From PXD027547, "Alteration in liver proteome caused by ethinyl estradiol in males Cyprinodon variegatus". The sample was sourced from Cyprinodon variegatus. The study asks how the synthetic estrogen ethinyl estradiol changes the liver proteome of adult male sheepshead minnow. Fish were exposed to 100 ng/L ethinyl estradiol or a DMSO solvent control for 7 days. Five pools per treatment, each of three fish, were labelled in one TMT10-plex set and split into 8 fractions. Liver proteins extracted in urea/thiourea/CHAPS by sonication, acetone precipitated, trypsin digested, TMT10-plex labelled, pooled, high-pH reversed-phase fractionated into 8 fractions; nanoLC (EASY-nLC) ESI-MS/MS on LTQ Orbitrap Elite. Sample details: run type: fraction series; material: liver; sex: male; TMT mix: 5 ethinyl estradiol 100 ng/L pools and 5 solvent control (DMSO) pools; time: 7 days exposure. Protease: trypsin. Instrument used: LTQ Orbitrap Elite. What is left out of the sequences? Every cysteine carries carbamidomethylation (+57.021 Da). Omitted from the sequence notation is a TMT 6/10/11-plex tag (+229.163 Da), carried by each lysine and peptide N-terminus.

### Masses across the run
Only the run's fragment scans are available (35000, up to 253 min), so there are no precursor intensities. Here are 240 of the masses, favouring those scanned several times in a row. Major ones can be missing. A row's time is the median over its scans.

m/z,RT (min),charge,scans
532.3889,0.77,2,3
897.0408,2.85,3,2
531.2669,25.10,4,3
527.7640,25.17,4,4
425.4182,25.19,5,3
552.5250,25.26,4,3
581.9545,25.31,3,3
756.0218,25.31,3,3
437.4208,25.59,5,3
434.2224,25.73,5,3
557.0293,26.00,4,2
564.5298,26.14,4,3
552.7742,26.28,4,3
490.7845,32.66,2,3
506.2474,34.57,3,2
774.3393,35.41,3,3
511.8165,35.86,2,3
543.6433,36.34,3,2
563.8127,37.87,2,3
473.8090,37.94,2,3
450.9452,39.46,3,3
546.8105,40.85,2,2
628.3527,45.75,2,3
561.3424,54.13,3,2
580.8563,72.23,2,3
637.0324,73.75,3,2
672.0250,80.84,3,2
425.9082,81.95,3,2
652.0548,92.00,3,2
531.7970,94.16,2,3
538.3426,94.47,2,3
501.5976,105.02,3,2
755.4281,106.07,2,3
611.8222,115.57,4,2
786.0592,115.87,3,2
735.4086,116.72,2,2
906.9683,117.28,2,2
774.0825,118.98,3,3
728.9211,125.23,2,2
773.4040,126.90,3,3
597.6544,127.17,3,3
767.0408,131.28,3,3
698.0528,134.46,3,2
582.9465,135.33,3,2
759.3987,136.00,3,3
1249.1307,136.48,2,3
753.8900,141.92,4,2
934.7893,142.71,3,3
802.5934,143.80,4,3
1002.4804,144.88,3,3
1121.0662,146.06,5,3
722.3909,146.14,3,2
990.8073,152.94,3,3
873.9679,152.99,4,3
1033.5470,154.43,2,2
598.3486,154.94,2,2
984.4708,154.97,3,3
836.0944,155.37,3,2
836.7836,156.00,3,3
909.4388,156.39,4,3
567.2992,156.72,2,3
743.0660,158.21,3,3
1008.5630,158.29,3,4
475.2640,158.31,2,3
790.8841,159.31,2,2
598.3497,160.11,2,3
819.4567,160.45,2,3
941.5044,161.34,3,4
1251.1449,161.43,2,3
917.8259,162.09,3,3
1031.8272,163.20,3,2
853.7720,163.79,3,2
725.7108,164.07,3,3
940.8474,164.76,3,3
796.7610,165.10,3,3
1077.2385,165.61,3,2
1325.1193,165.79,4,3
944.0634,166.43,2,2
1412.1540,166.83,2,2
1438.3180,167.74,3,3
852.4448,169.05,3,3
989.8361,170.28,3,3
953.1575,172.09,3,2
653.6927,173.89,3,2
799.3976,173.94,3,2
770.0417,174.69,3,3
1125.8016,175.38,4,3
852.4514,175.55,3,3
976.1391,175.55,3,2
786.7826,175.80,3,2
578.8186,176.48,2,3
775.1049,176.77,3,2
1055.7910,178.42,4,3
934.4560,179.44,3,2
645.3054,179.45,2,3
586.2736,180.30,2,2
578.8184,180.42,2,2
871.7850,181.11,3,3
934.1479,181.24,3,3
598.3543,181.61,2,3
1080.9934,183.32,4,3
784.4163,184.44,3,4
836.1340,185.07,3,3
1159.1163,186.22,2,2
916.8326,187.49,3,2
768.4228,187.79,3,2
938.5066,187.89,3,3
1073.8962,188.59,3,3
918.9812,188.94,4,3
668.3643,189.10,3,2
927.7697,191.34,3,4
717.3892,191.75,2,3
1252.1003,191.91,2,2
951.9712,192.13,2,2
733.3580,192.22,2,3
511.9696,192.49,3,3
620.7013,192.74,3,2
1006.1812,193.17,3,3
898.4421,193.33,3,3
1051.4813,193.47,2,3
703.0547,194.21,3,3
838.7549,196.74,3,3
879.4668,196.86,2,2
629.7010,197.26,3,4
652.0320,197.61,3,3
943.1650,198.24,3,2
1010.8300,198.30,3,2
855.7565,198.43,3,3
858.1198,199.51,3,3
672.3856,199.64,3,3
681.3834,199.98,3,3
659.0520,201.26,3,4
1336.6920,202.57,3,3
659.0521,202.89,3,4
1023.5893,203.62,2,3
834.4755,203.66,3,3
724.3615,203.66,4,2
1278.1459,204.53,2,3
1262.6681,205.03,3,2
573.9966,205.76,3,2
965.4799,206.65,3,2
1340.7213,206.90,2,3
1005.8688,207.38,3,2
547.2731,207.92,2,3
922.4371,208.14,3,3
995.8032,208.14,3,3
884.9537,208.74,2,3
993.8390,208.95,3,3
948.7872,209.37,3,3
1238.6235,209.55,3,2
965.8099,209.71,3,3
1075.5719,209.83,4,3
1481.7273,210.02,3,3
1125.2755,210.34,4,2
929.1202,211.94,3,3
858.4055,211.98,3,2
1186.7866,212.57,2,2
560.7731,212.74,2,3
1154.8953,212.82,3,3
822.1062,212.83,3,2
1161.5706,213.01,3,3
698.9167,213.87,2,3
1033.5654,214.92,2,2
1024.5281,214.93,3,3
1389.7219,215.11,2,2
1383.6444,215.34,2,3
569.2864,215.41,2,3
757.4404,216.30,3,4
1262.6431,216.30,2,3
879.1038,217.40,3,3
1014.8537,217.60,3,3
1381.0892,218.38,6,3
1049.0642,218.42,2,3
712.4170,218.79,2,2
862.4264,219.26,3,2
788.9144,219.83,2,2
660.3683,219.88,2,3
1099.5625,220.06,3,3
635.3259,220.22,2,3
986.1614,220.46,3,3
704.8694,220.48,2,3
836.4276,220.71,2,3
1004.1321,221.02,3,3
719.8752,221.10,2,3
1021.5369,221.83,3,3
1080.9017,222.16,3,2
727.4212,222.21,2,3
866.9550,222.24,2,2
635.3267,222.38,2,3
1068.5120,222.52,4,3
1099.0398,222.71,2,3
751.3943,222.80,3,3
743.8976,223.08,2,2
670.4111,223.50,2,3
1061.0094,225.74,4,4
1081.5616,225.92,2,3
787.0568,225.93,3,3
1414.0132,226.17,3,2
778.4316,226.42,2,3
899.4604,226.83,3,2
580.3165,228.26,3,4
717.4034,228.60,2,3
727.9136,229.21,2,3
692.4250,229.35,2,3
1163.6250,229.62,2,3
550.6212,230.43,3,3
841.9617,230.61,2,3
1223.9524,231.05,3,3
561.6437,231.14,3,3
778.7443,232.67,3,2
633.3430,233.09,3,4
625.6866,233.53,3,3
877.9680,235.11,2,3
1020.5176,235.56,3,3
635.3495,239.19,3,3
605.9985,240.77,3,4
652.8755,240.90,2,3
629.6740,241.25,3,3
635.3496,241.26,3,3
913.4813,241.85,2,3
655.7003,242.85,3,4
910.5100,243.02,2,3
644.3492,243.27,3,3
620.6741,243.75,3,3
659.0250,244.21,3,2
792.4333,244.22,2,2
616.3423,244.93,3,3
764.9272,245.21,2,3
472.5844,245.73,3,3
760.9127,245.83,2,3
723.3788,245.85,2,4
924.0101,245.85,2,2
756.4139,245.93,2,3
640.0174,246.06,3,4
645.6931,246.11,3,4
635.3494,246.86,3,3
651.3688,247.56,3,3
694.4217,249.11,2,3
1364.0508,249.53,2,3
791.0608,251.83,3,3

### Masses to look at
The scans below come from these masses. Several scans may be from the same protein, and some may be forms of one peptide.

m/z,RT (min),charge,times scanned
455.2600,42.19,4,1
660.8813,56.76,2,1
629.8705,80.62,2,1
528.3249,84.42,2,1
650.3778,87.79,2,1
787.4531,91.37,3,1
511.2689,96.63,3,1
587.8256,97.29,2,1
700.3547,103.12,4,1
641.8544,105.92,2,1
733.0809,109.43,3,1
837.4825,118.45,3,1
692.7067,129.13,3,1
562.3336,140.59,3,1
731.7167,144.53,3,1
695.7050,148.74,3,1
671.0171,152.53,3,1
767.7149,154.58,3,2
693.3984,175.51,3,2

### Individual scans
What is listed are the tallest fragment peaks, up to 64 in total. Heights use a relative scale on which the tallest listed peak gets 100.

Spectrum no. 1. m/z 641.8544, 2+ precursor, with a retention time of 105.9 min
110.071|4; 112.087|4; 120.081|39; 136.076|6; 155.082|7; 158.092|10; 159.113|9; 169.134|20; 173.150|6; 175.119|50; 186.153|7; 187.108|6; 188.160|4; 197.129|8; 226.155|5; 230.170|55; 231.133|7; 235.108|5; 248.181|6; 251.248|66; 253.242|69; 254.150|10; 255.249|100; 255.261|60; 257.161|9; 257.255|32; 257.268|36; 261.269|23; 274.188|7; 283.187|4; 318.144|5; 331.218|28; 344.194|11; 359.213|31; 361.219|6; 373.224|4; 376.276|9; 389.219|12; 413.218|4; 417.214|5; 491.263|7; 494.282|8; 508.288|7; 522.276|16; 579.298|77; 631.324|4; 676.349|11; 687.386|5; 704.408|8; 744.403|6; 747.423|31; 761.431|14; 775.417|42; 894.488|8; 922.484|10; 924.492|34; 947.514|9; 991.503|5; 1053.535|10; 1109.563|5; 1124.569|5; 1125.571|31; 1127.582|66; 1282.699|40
Explained peaks: 175.119 y1 +R | 274.188 y2 +V | 361.219 y3 +S | 508.288 y4 +F | 704.408 y6 +PV | 761.431 y7 +G | 924.492 y8 +Y | 359.213 b1 +E | 522.276 b2 +Y | 579.298 b3 +G | 676.349 b4 +P | 775.417 b5 +V | 922.484 b6 +F | 158.092 y1-NH3 | 257.161 y2-NH3 | 344.194 y3-NH3 | 491.263 y4-NH3 | 687.386 y6-NH3 | 744.403 y7-NH3 | 991.503 b7-H2O | 331.218 a1 | 494.282 a2 | 747.423 a5 | 894.488 a6 | 1282.699 prec | 254.150 int GPV | 318.144 int YGP | 417.214 int YGPV | 112.087 immonium R-NH3 | 120.081 immonium F | 136.076 immonium Y | 230.170 intact tag
Candidates, best first:
  EYGPVFSVR (99%)

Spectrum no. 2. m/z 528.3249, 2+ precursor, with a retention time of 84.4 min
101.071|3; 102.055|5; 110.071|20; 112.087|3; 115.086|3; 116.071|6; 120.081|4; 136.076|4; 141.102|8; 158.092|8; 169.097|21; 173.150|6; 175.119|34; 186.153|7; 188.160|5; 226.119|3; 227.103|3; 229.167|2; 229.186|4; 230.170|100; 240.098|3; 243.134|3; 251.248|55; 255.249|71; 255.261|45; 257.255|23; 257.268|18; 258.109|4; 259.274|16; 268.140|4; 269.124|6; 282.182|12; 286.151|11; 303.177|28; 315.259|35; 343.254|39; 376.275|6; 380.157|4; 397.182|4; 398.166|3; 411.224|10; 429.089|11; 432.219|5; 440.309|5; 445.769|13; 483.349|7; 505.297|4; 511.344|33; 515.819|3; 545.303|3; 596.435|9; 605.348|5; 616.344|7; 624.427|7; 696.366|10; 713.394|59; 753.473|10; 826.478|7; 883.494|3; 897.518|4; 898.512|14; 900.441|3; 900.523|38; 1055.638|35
Explained peaks: 175.119 y1 +R | 303.177 y2 +Q | 432.219 y3 +E | 545.303 y4 +I | 616.344 y5 +A | 713.394 y6 +P | 343.254 b1 +L | 440.309 b2 +P | 511.344 b3 +A | 624.427 b4 +I | 753.473 b5 +E | 158.092 y1-NH3 | 286.151 y2-NH3 | 696.366 y6-NH3 | 315.259 a1 | 483.349 a3 | 596.435 a4 | 1055.638 prec | 282.182 int PAI | 411.224 int PAIE | 101.071 immonium Q | 102.055 immonium E | 112.087 immonium R-NH3 | 230.170 intact tag
Candidates, best first:
  LPAIEQR (99%)

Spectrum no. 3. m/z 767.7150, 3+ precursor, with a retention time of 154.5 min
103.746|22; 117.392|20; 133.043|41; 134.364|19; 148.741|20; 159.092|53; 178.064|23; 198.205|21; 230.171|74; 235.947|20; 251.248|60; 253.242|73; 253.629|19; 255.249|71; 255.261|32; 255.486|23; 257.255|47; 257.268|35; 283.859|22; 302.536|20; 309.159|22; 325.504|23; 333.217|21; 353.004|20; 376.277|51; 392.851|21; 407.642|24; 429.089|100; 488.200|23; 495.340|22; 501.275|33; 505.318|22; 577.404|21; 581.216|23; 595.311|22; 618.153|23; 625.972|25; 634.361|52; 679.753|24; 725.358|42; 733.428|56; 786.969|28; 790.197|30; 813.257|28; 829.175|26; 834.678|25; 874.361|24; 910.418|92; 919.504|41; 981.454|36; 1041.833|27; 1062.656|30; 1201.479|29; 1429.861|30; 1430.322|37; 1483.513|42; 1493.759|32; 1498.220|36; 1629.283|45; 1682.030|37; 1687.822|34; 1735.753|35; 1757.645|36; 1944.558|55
Explained peaks: 376.277 y1 +K | 505.318 y2 +E | 634.361 y3 +E | 733.428 y4 +V | 919.504 y5 +W | 595.311 b3 +MFS | 910.418 b6 +EAD | 981.454 b7 +A | 333.217 a1 | 133.043 immonium C(cam) | 159.092 immonium W | 230.171 intact tag
Candidates, best first:
  MFSEADACQLWVEEK (99%)

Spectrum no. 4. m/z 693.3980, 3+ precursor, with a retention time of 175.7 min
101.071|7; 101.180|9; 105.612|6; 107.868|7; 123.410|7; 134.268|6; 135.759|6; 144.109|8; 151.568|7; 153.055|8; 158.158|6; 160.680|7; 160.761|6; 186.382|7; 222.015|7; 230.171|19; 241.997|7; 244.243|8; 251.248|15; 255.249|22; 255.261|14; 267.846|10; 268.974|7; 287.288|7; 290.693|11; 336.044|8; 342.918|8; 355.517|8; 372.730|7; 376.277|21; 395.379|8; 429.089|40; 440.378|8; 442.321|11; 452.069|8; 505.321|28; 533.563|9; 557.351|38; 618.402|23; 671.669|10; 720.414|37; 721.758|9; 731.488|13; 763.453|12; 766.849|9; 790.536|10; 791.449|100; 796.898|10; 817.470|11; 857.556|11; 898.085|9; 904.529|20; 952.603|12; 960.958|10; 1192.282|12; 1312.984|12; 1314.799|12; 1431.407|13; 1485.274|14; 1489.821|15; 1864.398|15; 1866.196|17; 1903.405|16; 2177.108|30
Explained peaks: 376.277 y1 +K | 505.321 y2 +E | 618.402 y3 +I | 731.488 y4 +L | 442.321 b2 +VL | 557.351 b3 +D | 720.414 b4 +Y | 791.449 b5 +A | 904.529 b6 +I | 763.453 a5 | 101.071 immonium Q | 230.171 intact tag
Candidates, best first:
  VLDYAIEADQLIEK (99%)

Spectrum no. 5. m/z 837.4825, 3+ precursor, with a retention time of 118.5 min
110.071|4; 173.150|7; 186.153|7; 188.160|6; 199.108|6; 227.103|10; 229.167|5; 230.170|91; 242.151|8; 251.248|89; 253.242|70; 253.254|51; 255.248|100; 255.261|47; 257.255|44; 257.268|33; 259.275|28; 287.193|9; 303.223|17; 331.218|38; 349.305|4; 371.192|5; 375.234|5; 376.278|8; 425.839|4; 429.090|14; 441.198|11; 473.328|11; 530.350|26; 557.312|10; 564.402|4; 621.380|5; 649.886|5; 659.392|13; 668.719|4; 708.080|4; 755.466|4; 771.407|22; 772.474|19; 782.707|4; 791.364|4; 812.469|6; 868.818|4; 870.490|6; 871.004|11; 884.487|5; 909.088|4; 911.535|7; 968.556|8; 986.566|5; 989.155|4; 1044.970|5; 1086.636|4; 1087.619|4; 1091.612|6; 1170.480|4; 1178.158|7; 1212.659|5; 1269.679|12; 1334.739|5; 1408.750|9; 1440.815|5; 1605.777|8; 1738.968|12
Explained peaks: 376.278 y1 +K | 473.328 y2 +P | 530.350 y3 +G | 659.392 y4 +E | 772.474 y5 +I | 986.566 y7 +VD | 1212.659 y9 +PE | 1269.679 y10 +G | 331.218 b1 +T | 557.312 b3 +PE | 771.407 b5 +VD | 884.487 b6 +I | 621.380 b7^2 +K | 649.886 b8^2 +G | 812.469 b11^2 +PEV | 1738.968 b12 +D | 870.490 y6-NH3 | 968.556 y7-H2O | 303.223 a1 | 441.198 int PEVD | 911.535 int PEVDIK | 230.170 intact tag
Candidates, best first:
  TPEVDIKGPEVDIEGPK (99%)

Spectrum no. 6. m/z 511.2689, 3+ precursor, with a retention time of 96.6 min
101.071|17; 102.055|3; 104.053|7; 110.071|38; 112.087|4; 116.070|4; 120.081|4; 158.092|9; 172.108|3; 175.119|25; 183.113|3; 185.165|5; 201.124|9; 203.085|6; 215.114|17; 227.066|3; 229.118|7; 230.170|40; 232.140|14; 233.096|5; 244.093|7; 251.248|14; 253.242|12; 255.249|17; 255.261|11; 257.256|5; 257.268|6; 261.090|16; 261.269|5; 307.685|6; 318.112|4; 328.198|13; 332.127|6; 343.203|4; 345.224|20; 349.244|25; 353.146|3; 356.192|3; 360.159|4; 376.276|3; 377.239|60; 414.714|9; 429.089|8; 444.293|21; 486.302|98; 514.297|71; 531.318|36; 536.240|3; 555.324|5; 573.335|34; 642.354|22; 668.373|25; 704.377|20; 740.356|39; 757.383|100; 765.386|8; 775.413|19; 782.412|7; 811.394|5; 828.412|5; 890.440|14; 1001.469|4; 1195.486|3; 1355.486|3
Explained peaks: 175.119 y1 +R | 232.140 y2 +G | 345.224 y3 +L | 444.293 y4 +V | 573.335 y5 +E | 704.377 y6 +M | 775.413 y7 +A | 890.440 y8 +D | 377.239 b1 +F | 514.297 b2 +H | 642.354 b3 +Q | 757.383 b4 +D | 828.412 b5 +A | 414.714 b5^2 | 158.092 y1-NH3 | 215.114 y2-NH3 | 328.198 y3-NH3 | 555.324 y5-H2O | 1001.469 y9-NH3 | 740.356 b4-NH3 | 811.394 b5-NH3 | 536.240 b7-NH3^2 | 349.244 a1 | 486.302 a2 | 201.124 int EV-CO | 203.085 int AM | 229.118 int EV | 233.096 int ME-CO | 244.093 int QD | 261.090 int ME | 318.112 int DAM | 332.127 int AME | 360.159 int MEV | 101.071 immonium Q | 102.055 immonium E | 104.053 immonium M | 110.071 immonium H | 112.087 immonium R-NH3 | 120.081 immonium F | 230.170 intact tag
Candidates, best first:
  FHQDAMEVLGR (99%)

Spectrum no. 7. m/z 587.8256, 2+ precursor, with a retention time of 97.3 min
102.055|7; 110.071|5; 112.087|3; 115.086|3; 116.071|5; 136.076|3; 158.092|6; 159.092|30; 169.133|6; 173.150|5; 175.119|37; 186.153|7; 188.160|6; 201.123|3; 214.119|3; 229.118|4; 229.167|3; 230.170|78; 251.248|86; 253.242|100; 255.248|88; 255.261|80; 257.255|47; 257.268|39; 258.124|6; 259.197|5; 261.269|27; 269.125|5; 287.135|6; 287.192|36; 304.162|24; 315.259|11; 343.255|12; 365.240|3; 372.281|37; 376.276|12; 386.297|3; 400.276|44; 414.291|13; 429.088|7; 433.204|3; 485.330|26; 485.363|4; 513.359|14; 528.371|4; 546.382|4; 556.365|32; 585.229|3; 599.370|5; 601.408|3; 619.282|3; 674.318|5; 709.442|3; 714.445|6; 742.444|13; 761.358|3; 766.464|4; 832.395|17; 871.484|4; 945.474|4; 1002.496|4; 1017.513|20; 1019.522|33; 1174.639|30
Explained peaks: 175.119 y1 +R | 304.162 y2 +E | 433.204 y3 +E | 619.282 y4 +W | 761.358 y6 +AA | 832.395 y7 +A | 343.255 b1 +L | 414.291 b2 +A | 485.330 b3 +A | 556.365 b4 +A | 742.444 b5 +W | 871.484 b6 +E | 158.092 y1-NH3 | 287.135 y2-NH3 | 315.259 a1 | 386.297 a2 | 528.371 a4 | 714.445 a5 | 1174.639 prec | 214.119 int AAA | 102.055 immonium E | 112.087 immonium R-NH3 | 159.092 immonium W | 230.170 intact tag
Candidates, best first:
  LAAAWEER (99%)

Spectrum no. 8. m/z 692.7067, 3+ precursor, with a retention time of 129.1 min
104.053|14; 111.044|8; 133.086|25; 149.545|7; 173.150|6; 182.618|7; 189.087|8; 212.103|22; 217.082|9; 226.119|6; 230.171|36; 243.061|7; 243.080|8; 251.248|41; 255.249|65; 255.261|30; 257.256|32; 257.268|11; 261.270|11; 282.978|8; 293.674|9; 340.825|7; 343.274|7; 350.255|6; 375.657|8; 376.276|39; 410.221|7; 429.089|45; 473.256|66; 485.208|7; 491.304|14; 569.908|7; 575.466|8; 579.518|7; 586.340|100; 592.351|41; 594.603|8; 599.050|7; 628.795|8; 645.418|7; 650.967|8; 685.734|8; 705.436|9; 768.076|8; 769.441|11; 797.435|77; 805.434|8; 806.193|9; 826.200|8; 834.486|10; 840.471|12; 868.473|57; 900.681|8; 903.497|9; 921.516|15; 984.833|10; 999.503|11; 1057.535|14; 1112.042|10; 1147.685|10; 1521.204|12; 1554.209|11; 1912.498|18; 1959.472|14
Explained peaks: 376.276 y1 +K | 491.304 y2 +D | 592.351 y3 +T | 705.436 y4 +L | 921.516 y6 +SE | 473.256 b2 +QD | 586.340 b3 +L | 797.435 b5 +PN | 868.473 b6 +A | 903.497 y6-H2O | 769.441 a5 | 189.087 int SE-CO | 212.103 int PN | 217.082 int SE | 104.053 immonium M | 230.171 intact tag
Candidates, best first:
  QDLPNAMGVSELTDK (99%)

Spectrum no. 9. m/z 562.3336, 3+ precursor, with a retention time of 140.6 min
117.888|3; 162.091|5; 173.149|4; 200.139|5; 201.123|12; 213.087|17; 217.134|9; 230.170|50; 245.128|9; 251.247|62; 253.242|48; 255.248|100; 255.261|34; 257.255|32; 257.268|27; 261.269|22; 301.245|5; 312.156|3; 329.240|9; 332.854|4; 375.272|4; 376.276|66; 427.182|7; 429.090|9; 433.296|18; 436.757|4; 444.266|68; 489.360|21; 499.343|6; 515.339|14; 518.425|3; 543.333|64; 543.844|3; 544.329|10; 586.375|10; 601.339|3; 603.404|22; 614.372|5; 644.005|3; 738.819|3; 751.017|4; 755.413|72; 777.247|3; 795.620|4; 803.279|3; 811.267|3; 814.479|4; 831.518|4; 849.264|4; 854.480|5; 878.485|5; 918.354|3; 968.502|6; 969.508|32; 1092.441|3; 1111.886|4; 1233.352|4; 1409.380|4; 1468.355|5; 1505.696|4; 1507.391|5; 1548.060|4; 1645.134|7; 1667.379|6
Explained peaks: 376.276 y1 +K | 489.360 y2 +L | 603.404 y3 +N | 831.518 y5 +DL | 329.240 b1 +V | 444.266 b2 +D | 543.333 b3 +V | 755.413 b5 +PD | 854.480 b6 +V | 969.508 b7 +D | 586.375 y3-NH3 | 814.479 y5-NH3 | 301.245 a1 | 515.339 a3 | 312.156 int DVP | 427.182 int DVPD | 230.170 intact tag
Candidates, best first:
  VDVPDVDLNLK (99%)

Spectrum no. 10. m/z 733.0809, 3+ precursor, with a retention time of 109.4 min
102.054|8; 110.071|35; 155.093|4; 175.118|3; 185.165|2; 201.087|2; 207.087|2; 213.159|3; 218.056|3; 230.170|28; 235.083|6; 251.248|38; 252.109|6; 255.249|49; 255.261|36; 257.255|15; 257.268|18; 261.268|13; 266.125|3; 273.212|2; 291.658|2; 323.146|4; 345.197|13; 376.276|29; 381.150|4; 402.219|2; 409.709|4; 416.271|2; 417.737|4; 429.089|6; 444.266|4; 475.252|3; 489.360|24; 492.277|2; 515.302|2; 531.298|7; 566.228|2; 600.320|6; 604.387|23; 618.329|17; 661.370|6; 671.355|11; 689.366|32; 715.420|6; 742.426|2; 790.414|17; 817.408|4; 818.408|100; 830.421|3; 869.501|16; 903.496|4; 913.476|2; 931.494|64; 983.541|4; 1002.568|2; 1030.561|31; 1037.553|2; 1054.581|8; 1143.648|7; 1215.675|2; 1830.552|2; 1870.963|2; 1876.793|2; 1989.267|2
Explained peaks: 376.276 y1 +K | 489.360 y2 +I | 604.387 y3 +D | 869.501 y5 +HQ | 983.541 y6 +N | 492.277 y6^2 | 1054.581 y7 +A | 345.197 b1 +D | 444.266 b2 +V | 531.298 b3 +S | 618.329 b4 +S | 689.366 b5 +A | 818.408 b6 +E | 931.494 b7 +L | 1030.561 b8 +V | 1143.648 b9 +I | 715.420 y4-NH3 | 1037.553 y7-NH3 | 600.320 b4-H2O | 671.355 b5-H2O | 913.476 b7-H2O | 416.271 a2 | 661.370 a5 | 790.414 a6 | 903.496 a7 | 1002.568 a8 | 185.165 int LV-CO | 201.087 int AE | 213.159 int LV | 252.109 int NH | 266.125 int HQ | 323.146 int ANH | 381.150 int HQD | 102.054 immonium E | 110.071 immonium H | 230.170 intact tag
Candidates, best first:
  DVSSAELVIANHQDIK (99%)

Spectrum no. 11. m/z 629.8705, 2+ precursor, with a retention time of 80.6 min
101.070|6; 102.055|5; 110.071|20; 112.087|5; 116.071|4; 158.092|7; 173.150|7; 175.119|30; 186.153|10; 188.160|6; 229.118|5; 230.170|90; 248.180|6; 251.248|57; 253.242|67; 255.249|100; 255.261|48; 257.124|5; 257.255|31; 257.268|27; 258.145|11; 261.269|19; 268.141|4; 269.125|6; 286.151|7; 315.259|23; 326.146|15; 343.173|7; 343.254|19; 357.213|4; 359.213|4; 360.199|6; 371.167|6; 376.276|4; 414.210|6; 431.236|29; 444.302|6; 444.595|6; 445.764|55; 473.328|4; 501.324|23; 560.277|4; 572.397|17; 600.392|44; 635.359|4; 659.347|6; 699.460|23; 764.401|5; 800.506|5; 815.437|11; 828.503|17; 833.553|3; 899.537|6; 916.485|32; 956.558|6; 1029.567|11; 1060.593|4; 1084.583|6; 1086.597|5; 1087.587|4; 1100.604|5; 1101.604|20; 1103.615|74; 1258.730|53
Explained peaks: 175.119 y1 +R | 360.199 y3 +GQ | 431.236 y4 +A | 560.277 y5 +E | 659.347 y6 +V | 815.437 y8 +GV | 916.485 y9 +T | 343.254 b1 +I | 444.302 b2 +T | 501.324 b3 +G | 600.392 b4 +V | 699.460 b5 +V | 828.503 b6 +E | 899.537 b7 +A | 956.558 b8 +G | 158.092 y1-NH3 | 286.151 y2-NH3 | 343.173 y3-NH3 | 414.210 y4-NH3 | 315.259 a1 | 473.328 a3 | 572.397 a4 | 800.506 a6 | 1258.730 prec | 257.124 int AGQ | 258.145 int TGV | 357.213 int TGVV | 101.070 immonium Q | 102.055 immonium E | 112.087 immonium R-NH3 | 230.170 intact tag
Candidates, best first:
  ITGVVEAGQR (99%)

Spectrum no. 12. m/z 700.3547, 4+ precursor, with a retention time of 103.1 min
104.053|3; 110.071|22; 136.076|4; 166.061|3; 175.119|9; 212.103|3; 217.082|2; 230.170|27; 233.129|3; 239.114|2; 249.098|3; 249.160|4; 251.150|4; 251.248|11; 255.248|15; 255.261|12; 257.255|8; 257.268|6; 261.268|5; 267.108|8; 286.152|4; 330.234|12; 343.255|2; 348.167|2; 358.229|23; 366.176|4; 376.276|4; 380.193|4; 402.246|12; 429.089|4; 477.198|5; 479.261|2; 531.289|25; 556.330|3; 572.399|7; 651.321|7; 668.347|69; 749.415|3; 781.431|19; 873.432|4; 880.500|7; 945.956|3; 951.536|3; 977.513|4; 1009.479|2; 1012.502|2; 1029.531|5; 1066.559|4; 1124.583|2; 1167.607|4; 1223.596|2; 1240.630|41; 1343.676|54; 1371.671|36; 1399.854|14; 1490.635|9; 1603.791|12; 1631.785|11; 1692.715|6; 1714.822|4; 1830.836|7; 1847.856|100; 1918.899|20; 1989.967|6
Explained peaks: 175.119 y1 +R | 402.246 y3 +VQ | 531.289 y4 +E | 668.347 y5 +H | 781.431 y6 +I | 880.500 y7 +V | 951.536 y8 +A | 1066.559 y9 +D | 1167.607 y10 +T | 358.229 b1 +Q | 556.330 b3 +PT | 873.432 b6 +MAD | 1029.531 b7 +R | 1240.630 b9 +PN | 1371.671 b10 +M | 1631.785 b12 +PY | 1847.856 b14 +TD | 1918.899 b15 +A | 1009.479 b16^2 +V | 286.152 y2-NH3 | 651.321 y5-NH3 | 1012.502 b7-NH3 | 1223.596 b9-NH3 | 1714.822 b13-H2O | 1830.836 b14-NH3 | 330.234 a1 | 1343.676 a10 | 1603.791 a12 | 212.103 int PN | 217.082 int TD | 239.114 int HE-CO | 249.098 int HE-H2O | 251.150 int IH | 267.108 int HE | 348.167 int HEV-H2O | 366.176 int HEV | 380.193 int IHE | 477.198 int PYTD | 479.261 int VIHE | 104.053 immonium M | 110.071 immonium H | 136.076 immonium Y | 230.170 intact tag
Candidates, best first:
  QPTMADRPNMPYTDAVIHEVQR (99%)

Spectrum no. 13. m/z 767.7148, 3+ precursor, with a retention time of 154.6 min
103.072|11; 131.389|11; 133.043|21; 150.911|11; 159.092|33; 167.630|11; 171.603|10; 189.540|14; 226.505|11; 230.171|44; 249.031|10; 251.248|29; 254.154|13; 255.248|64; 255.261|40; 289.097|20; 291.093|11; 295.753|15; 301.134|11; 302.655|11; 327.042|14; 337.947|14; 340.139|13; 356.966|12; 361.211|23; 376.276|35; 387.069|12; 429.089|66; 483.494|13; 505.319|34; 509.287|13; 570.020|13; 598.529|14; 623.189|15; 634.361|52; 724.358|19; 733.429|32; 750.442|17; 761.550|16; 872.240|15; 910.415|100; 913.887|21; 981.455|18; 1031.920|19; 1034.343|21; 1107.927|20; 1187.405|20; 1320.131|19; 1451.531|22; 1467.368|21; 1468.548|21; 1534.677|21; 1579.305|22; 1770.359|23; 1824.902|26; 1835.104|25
Same precursor as scan 3 and at about the same time. The peaks in common include that scan's b6, b7, y1, y2, y3 and y4.
Explained peaks: 376.276 y1 +K | 505.319 y2 +E | 634.361 y3 +E | 733.429 y4 +V | 361.211 b1 +M | 724.358 b4 +FSE | 910.415 b6 +AD | 981.455 b7 +A | 133.043 immonium C(cam) | 159.092 immonium W | 230.171 intact tag
Candidates, best first:
  MFSEADACQLWVEEK (99%)

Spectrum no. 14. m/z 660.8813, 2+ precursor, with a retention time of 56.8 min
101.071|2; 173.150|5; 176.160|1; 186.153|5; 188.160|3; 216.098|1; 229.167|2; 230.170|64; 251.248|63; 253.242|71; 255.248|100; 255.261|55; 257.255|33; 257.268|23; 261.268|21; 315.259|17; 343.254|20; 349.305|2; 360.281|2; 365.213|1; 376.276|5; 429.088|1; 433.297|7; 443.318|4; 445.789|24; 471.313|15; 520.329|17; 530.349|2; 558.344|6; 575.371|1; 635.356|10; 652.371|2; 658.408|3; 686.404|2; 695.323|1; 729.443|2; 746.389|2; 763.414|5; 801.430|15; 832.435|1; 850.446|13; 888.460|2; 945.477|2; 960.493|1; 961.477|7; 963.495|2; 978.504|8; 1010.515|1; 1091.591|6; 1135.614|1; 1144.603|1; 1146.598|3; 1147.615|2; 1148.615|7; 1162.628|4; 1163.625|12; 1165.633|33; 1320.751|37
Explained peaks: 376.276 y1 +K | 433.297 y2 +G | 520.329 y3 +S | 635.356 y4 +D | 763.414 y5 +Q | 850.446 y6 +S | 978.504 y7 +Q | 343.254 b1 +L | 471.313 b2 +Q | 558.344 b3 +S | 686.404 b4 +Q | 801.430 b5 +D | 888.460 b6 +S | 945.477 b7 +G | 746.389 y5-NH3 | 832.435 y6-H2O | 960.493 y7-H2O | 961.477 y7-NH3 | 315.259 a1 | 443.318 a2 | 530.349 a3 | 658.408 a4 | 652.371 prec-NH3^2 | 1320.751 prec | 101.071 immonium Q | 230.170 intact tag
Candidates, best first:
  LQSQDSGK (99%)

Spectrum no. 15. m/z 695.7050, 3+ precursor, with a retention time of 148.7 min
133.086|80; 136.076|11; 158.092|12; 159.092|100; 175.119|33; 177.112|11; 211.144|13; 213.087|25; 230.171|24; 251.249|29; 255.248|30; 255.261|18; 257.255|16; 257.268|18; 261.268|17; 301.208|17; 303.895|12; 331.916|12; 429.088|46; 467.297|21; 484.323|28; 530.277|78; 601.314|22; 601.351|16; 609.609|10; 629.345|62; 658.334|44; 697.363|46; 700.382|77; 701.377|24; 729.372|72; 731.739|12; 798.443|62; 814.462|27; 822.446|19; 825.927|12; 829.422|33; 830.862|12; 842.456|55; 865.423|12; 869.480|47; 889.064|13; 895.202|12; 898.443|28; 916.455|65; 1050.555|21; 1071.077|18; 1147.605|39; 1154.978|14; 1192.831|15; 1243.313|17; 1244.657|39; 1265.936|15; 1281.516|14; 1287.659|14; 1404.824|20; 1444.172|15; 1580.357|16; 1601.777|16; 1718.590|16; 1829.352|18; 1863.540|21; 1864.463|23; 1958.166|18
Explained peaks: 175.119 y1 +R | 484.323 y4 +PLV | 798.443 y7 +GQE | 869.480 y8 +A | 530.277 b3 +DAN | 629.345 b4 +V | 700.382 b5 +A | 829.422 b6 +E | 916.455 b7 +S | 158.092 y1-NH3 | 467.297 y4-NH3 | 825.927 y15-H2O^2 | 898.443 b7-H2O | 601.351 a4 | 159.092 immonium W | 230.171 intact tag
Candidates, best first:
  DANVAESWLAGQEPLVR via the M+1 peak (99%)

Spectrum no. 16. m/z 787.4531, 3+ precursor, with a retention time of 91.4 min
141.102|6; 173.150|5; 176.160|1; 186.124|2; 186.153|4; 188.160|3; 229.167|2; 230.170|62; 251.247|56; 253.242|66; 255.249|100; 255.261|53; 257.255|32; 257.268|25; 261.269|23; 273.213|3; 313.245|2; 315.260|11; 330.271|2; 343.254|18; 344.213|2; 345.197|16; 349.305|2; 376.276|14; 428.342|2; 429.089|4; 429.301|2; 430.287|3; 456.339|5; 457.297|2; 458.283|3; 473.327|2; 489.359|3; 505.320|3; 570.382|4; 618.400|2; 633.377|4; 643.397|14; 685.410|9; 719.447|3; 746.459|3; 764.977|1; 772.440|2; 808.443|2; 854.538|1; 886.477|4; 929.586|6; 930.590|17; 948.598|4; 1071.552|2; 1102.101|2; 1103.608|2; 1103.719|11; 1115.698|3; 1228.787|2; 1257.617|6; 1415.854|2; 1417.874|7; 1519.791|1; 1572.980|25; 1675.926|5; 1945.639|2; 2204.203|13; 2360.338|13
Explained peaks: 376.276 y1 +K | 505.320 y2 +E | 633.377 y3 +Q | 746.459 y4 +I | 1103.719 y5 +K | 1675.926 y11 | 343.254 b1 +L | 456.339 b2 +I | 570.382 b3 +N | 685.410 b4 +D | 772.440 b5 +S | 886.477 b6 +N | 1071.552 b8 +AN | 1257.617 b10 +AD | 315.260 a1 | 428.342 a2 | 2360.338 prec | 230.170 intact tag
Candidates, best first:
  LINDSNANADKIQEK (90%)

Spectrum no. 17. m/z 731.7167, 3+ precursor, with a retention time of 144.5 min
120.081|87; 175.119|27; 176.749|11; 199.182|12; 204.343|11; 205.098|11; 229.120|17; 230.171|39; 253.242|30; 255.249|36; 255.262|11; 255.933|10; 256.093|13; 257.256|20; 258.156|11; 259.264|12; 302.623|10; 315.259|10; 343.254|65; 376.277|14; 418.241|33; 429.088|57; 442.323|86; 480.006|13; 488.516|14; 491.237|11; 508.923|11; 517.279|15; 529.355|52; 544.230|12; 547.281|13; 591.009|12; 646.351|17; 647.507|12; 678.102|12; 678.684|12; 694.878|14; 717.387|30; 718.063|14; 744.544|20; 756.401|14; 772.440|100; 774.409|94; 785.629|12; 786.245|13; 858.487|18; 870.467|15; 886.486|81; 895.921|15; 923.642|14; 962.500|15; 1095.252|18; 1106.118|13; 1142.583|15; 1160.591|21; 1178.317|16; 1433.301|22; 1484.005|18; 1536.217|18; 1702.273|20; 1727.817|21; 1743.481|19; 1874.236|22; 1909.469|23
Explained peaks: 175.119 y1 +R | 418.241 y4 +AAT | 547.281 y5 +E | 646.351 y6 +V | 717.387 y7 +A | 774.409 y8 +G | 1160.591 y12 | 343.254 b1 +L | 442.323 b2 +V | 529.355 b3 +S | 772.440 b5 +QD | 886.486 b6 +N | 258.156 y2-H2O | 756.401 y8-H2O | 870.467 y9-NH3 | 1142.583 y12-H2O | 315.259 a1 | 858.487 a6 | 205.098 int FG | 229.120 int DL | 120.081 immonium F | 230.171 intact tag
Candidates, best first:
  LVSQDNFGTDLGAVEAATR (99%)

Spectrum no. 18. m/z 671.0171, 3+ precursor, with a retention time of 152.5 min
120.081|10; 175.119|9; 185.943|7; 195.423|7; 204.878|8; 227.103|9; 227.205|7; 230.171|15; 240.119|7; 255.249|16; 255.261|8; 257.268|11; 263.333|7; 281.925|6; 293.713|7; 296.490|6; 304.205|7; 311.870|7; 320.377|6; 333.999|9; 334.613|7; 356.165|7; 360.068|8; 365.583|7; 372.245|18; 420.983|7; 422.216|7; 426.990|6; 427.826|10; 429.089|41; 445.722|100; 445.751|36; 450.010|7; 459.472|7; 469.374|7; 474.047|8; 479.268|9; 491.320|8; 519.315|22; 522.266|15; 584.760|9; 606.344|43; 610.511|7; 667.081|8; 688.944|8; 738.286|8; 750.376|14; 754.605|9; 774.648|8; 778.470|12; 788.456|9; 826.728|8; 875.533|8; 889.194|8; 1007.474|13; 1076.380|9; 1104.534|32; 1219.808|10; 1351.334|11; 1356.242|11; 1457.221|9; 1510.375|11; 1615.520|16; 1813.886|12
Explained peaks: 175.119 y1 +R | 522.266 y4 +EAF | 750.376 y6 +ID | 1007.474 y8 +EQ | 1104.534 y9 +P | 372.245 b2 +AA | 519.315 b3 +F | 606.344 b4 +S | 788.456 b6-H2O | 491.320 a3 | 120.081 immonium F | 230.171 intact tag
Candidates, best first:
  AAFSLSTPEQIDEAFR (99%)

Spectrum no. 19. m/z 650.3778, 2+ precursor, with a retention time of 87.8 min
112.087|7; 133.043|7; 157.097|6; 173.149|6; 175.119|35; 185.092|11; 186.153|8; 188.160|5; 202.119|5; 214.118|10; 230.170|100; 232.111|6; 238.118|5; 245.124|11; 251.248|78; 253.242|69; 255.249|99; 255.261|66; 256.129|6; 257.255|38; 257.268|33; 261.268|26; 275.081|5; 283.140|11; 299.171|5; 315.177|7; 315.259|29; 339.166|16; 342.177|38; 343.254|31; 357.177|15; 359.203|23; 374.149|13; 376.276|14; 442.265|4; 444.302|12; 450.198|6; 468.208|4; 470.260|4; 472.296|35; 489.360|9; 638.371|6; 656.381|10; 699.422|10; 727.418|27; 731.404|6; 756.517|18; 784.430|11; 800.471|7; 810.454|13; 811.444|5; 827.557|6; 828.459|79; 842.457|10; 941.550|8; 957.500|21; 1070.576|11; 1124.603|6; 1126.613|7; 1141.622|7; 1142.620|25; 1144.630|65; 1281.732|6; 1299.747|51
Explained peaks: 175.119 y1 +R | 359.203 y3 +PS | 731.404 y7 | 957.500 y9 +EP | 343.254 b1 +L | 472.296 b2 +E | 656.381 b4 +PS | 727.418 b5 +A | 828.459 b6 +T | 941.550 b7 +L | 245.124 y2-NH3 | 342.177 y3-NH3 | 638.371 b4-H2O | 810.454 b6-H2O | 315.259 a1 | 444.302 a2 | 699.422 a5 | 800.471 a6 | 1299.747 prec | 238.118 int PSA-H2O | 256.129 int PSA | 357.177 int PSAT | 470.260 int PSATL | 112.087 immonium R-NH3 | 230.170 intact tag
Candidates, best first:
  LEPSATLPSR (99%)

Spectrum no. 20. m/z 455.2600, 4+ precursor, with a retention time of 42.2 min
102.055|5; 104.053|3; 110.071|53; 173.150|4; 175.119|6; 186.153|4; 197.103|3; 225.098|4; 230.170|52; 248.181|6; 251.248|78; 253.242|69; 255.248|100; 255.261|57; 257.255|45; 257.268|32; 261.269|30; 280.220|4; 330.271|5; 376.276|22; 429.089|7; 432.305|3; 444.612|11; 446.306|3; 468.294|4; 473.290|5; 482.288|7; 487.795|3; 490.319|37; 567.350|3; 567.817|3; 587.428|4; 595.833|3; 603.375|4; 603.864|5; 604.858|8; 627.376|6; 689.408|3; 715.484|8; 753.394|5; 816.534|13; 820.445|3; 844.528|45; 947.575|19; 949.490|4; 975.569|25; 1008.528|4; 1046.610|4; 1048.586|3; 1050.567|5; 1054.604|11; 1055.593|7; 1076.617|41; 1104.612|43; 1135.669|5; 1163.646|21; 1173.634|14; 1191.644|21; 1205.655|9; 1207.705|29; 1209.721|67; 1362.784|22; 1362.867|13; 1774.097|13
Explained peaks: 376.276 y1 +K | 490.319 y2 +N | 627.376 y3 +H | 587.428 b1 +K | 715.484 b2 +Q | 844.528 b3 +E | 975.569 b4 +M | 1104.612 b5 +E | 1191.644 b6 +S | 473.290 y2-NH3 | 1173.634 b6-H2O | 816.534 a3 | 947.575 a4 | 1076.617 a5 | 1163.646 a6 | 102.055 immonium E | 104.053 immonium M | 110.071 immonium H | 230.170 intact tag
Candidates, best first:
  KQEMESHNK (99%)

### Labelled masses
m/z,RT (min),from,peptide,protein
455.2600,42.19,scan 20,KQEMESHNK,Spectrin beta chain (A0A3Q2GIH4)
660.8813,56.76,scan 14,LQSQDSGK,Spectrin beta chain (A0A3Q2GIH4)
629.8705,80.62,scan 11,ITGVVEAGQR,Spectrin beta chain (A0A3Q2GIH4)
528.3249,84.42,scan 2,LPAIEQR,Spectrin beta chain (A0A3Q2GIH4)
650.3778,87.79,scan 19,LEPSATLPSR,Spectrin beta chain (A0A3Q2GIH4)
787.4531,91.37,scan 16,LINDSNANADKIQEK,Spectrin beta chain (A0A3Q2GIH4)
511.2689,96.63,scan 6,FHQDAMEVLGR,Spectrin beta chain (A0A3Q2GIH4)
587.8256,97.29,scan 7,LAAAWEER,Spectrin beta chain (A0A3Q2GIH4)
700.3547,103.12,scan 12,QPTMADRPNMPYTDAVIHEVQR,"Cytochrome P450, family 2, subfamily AD, polypeptide 3 (A0A3Q2DMK4)"
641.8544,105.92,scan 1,EYGPVFSVR,"Cytochrome P450, family 2, subfamily AD, polypeptide 3 (A0A3Q2DMK4)"
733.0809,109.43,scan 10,DVSSAELVIANHQDIK,Spectrin beta chain (A0A3Q2GIH4)
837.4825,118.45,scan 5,TPEVDIKGPEVDIEGPK,AHNAK nucleoprotein (A0A3Q2DG14)
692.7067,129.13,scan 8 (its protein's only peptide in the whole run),QDLPNAMGVSELTDK,ADP-ribosylation factor (A0A3Q2CPR6) (rests on one peptide)
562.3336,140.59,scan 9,VDVPDVDLNLK,AHNAK nucleoprotein (A0A3Q2DG14)
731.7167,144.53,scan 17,LVSQDNFGTDLGAVEAATR,Spectrin beta chain (A0A3Q2GIH4)
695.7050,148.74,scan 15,DANVAESWLAGQEPLVR via the M+1 peak,Spectrin beta chain (A0A3Q2GIH4)
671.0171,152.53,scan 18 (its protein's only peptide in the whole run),AAFSLSTPEQIDEAFR,"Kynurenine/alpha-aminoadipate aminotransferase, mitochondrial (A0A3Q2FW11) (rests on one peptide)"
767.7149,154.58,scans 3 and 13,MFSEADACQLWVEEK,Spectrin beta chain (A0A3Q2GIH4)
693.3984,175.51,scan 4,VLDYAIEADQLIEK,Spectrin beta chain (A0A3Q2GIH4)

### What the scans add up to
- Scans 1 and 12: 2 peptides of Cytochrome P450, family 2, subfamily AD, polypeptide 3 (A0A3Q2DMK4). These scans cover residues 65-73 and 341-362 of its 493 residues.
- Scans 2, 3, 4, 6, 7, 10, 11, 13, 14, 15, 16, 17, 19 and 20: 13 peptides of Spectrin beta chain (A0A3Q2GIH4). These scans cover residues 207-220, 358-376, 465-472, 735-741, 765-779, 1136-1160, 1720-1730, 1852-1867, 1935-1951, 1975-1982, 2019-2028 and 2045-2053 of its 2197 residues.
- Scans 5 and 9: 2 peptides of AHNAK nucleoprotein (A0A3Q2DG14). These scans cover residues 628-644 and 902-912 of its 1752 residues.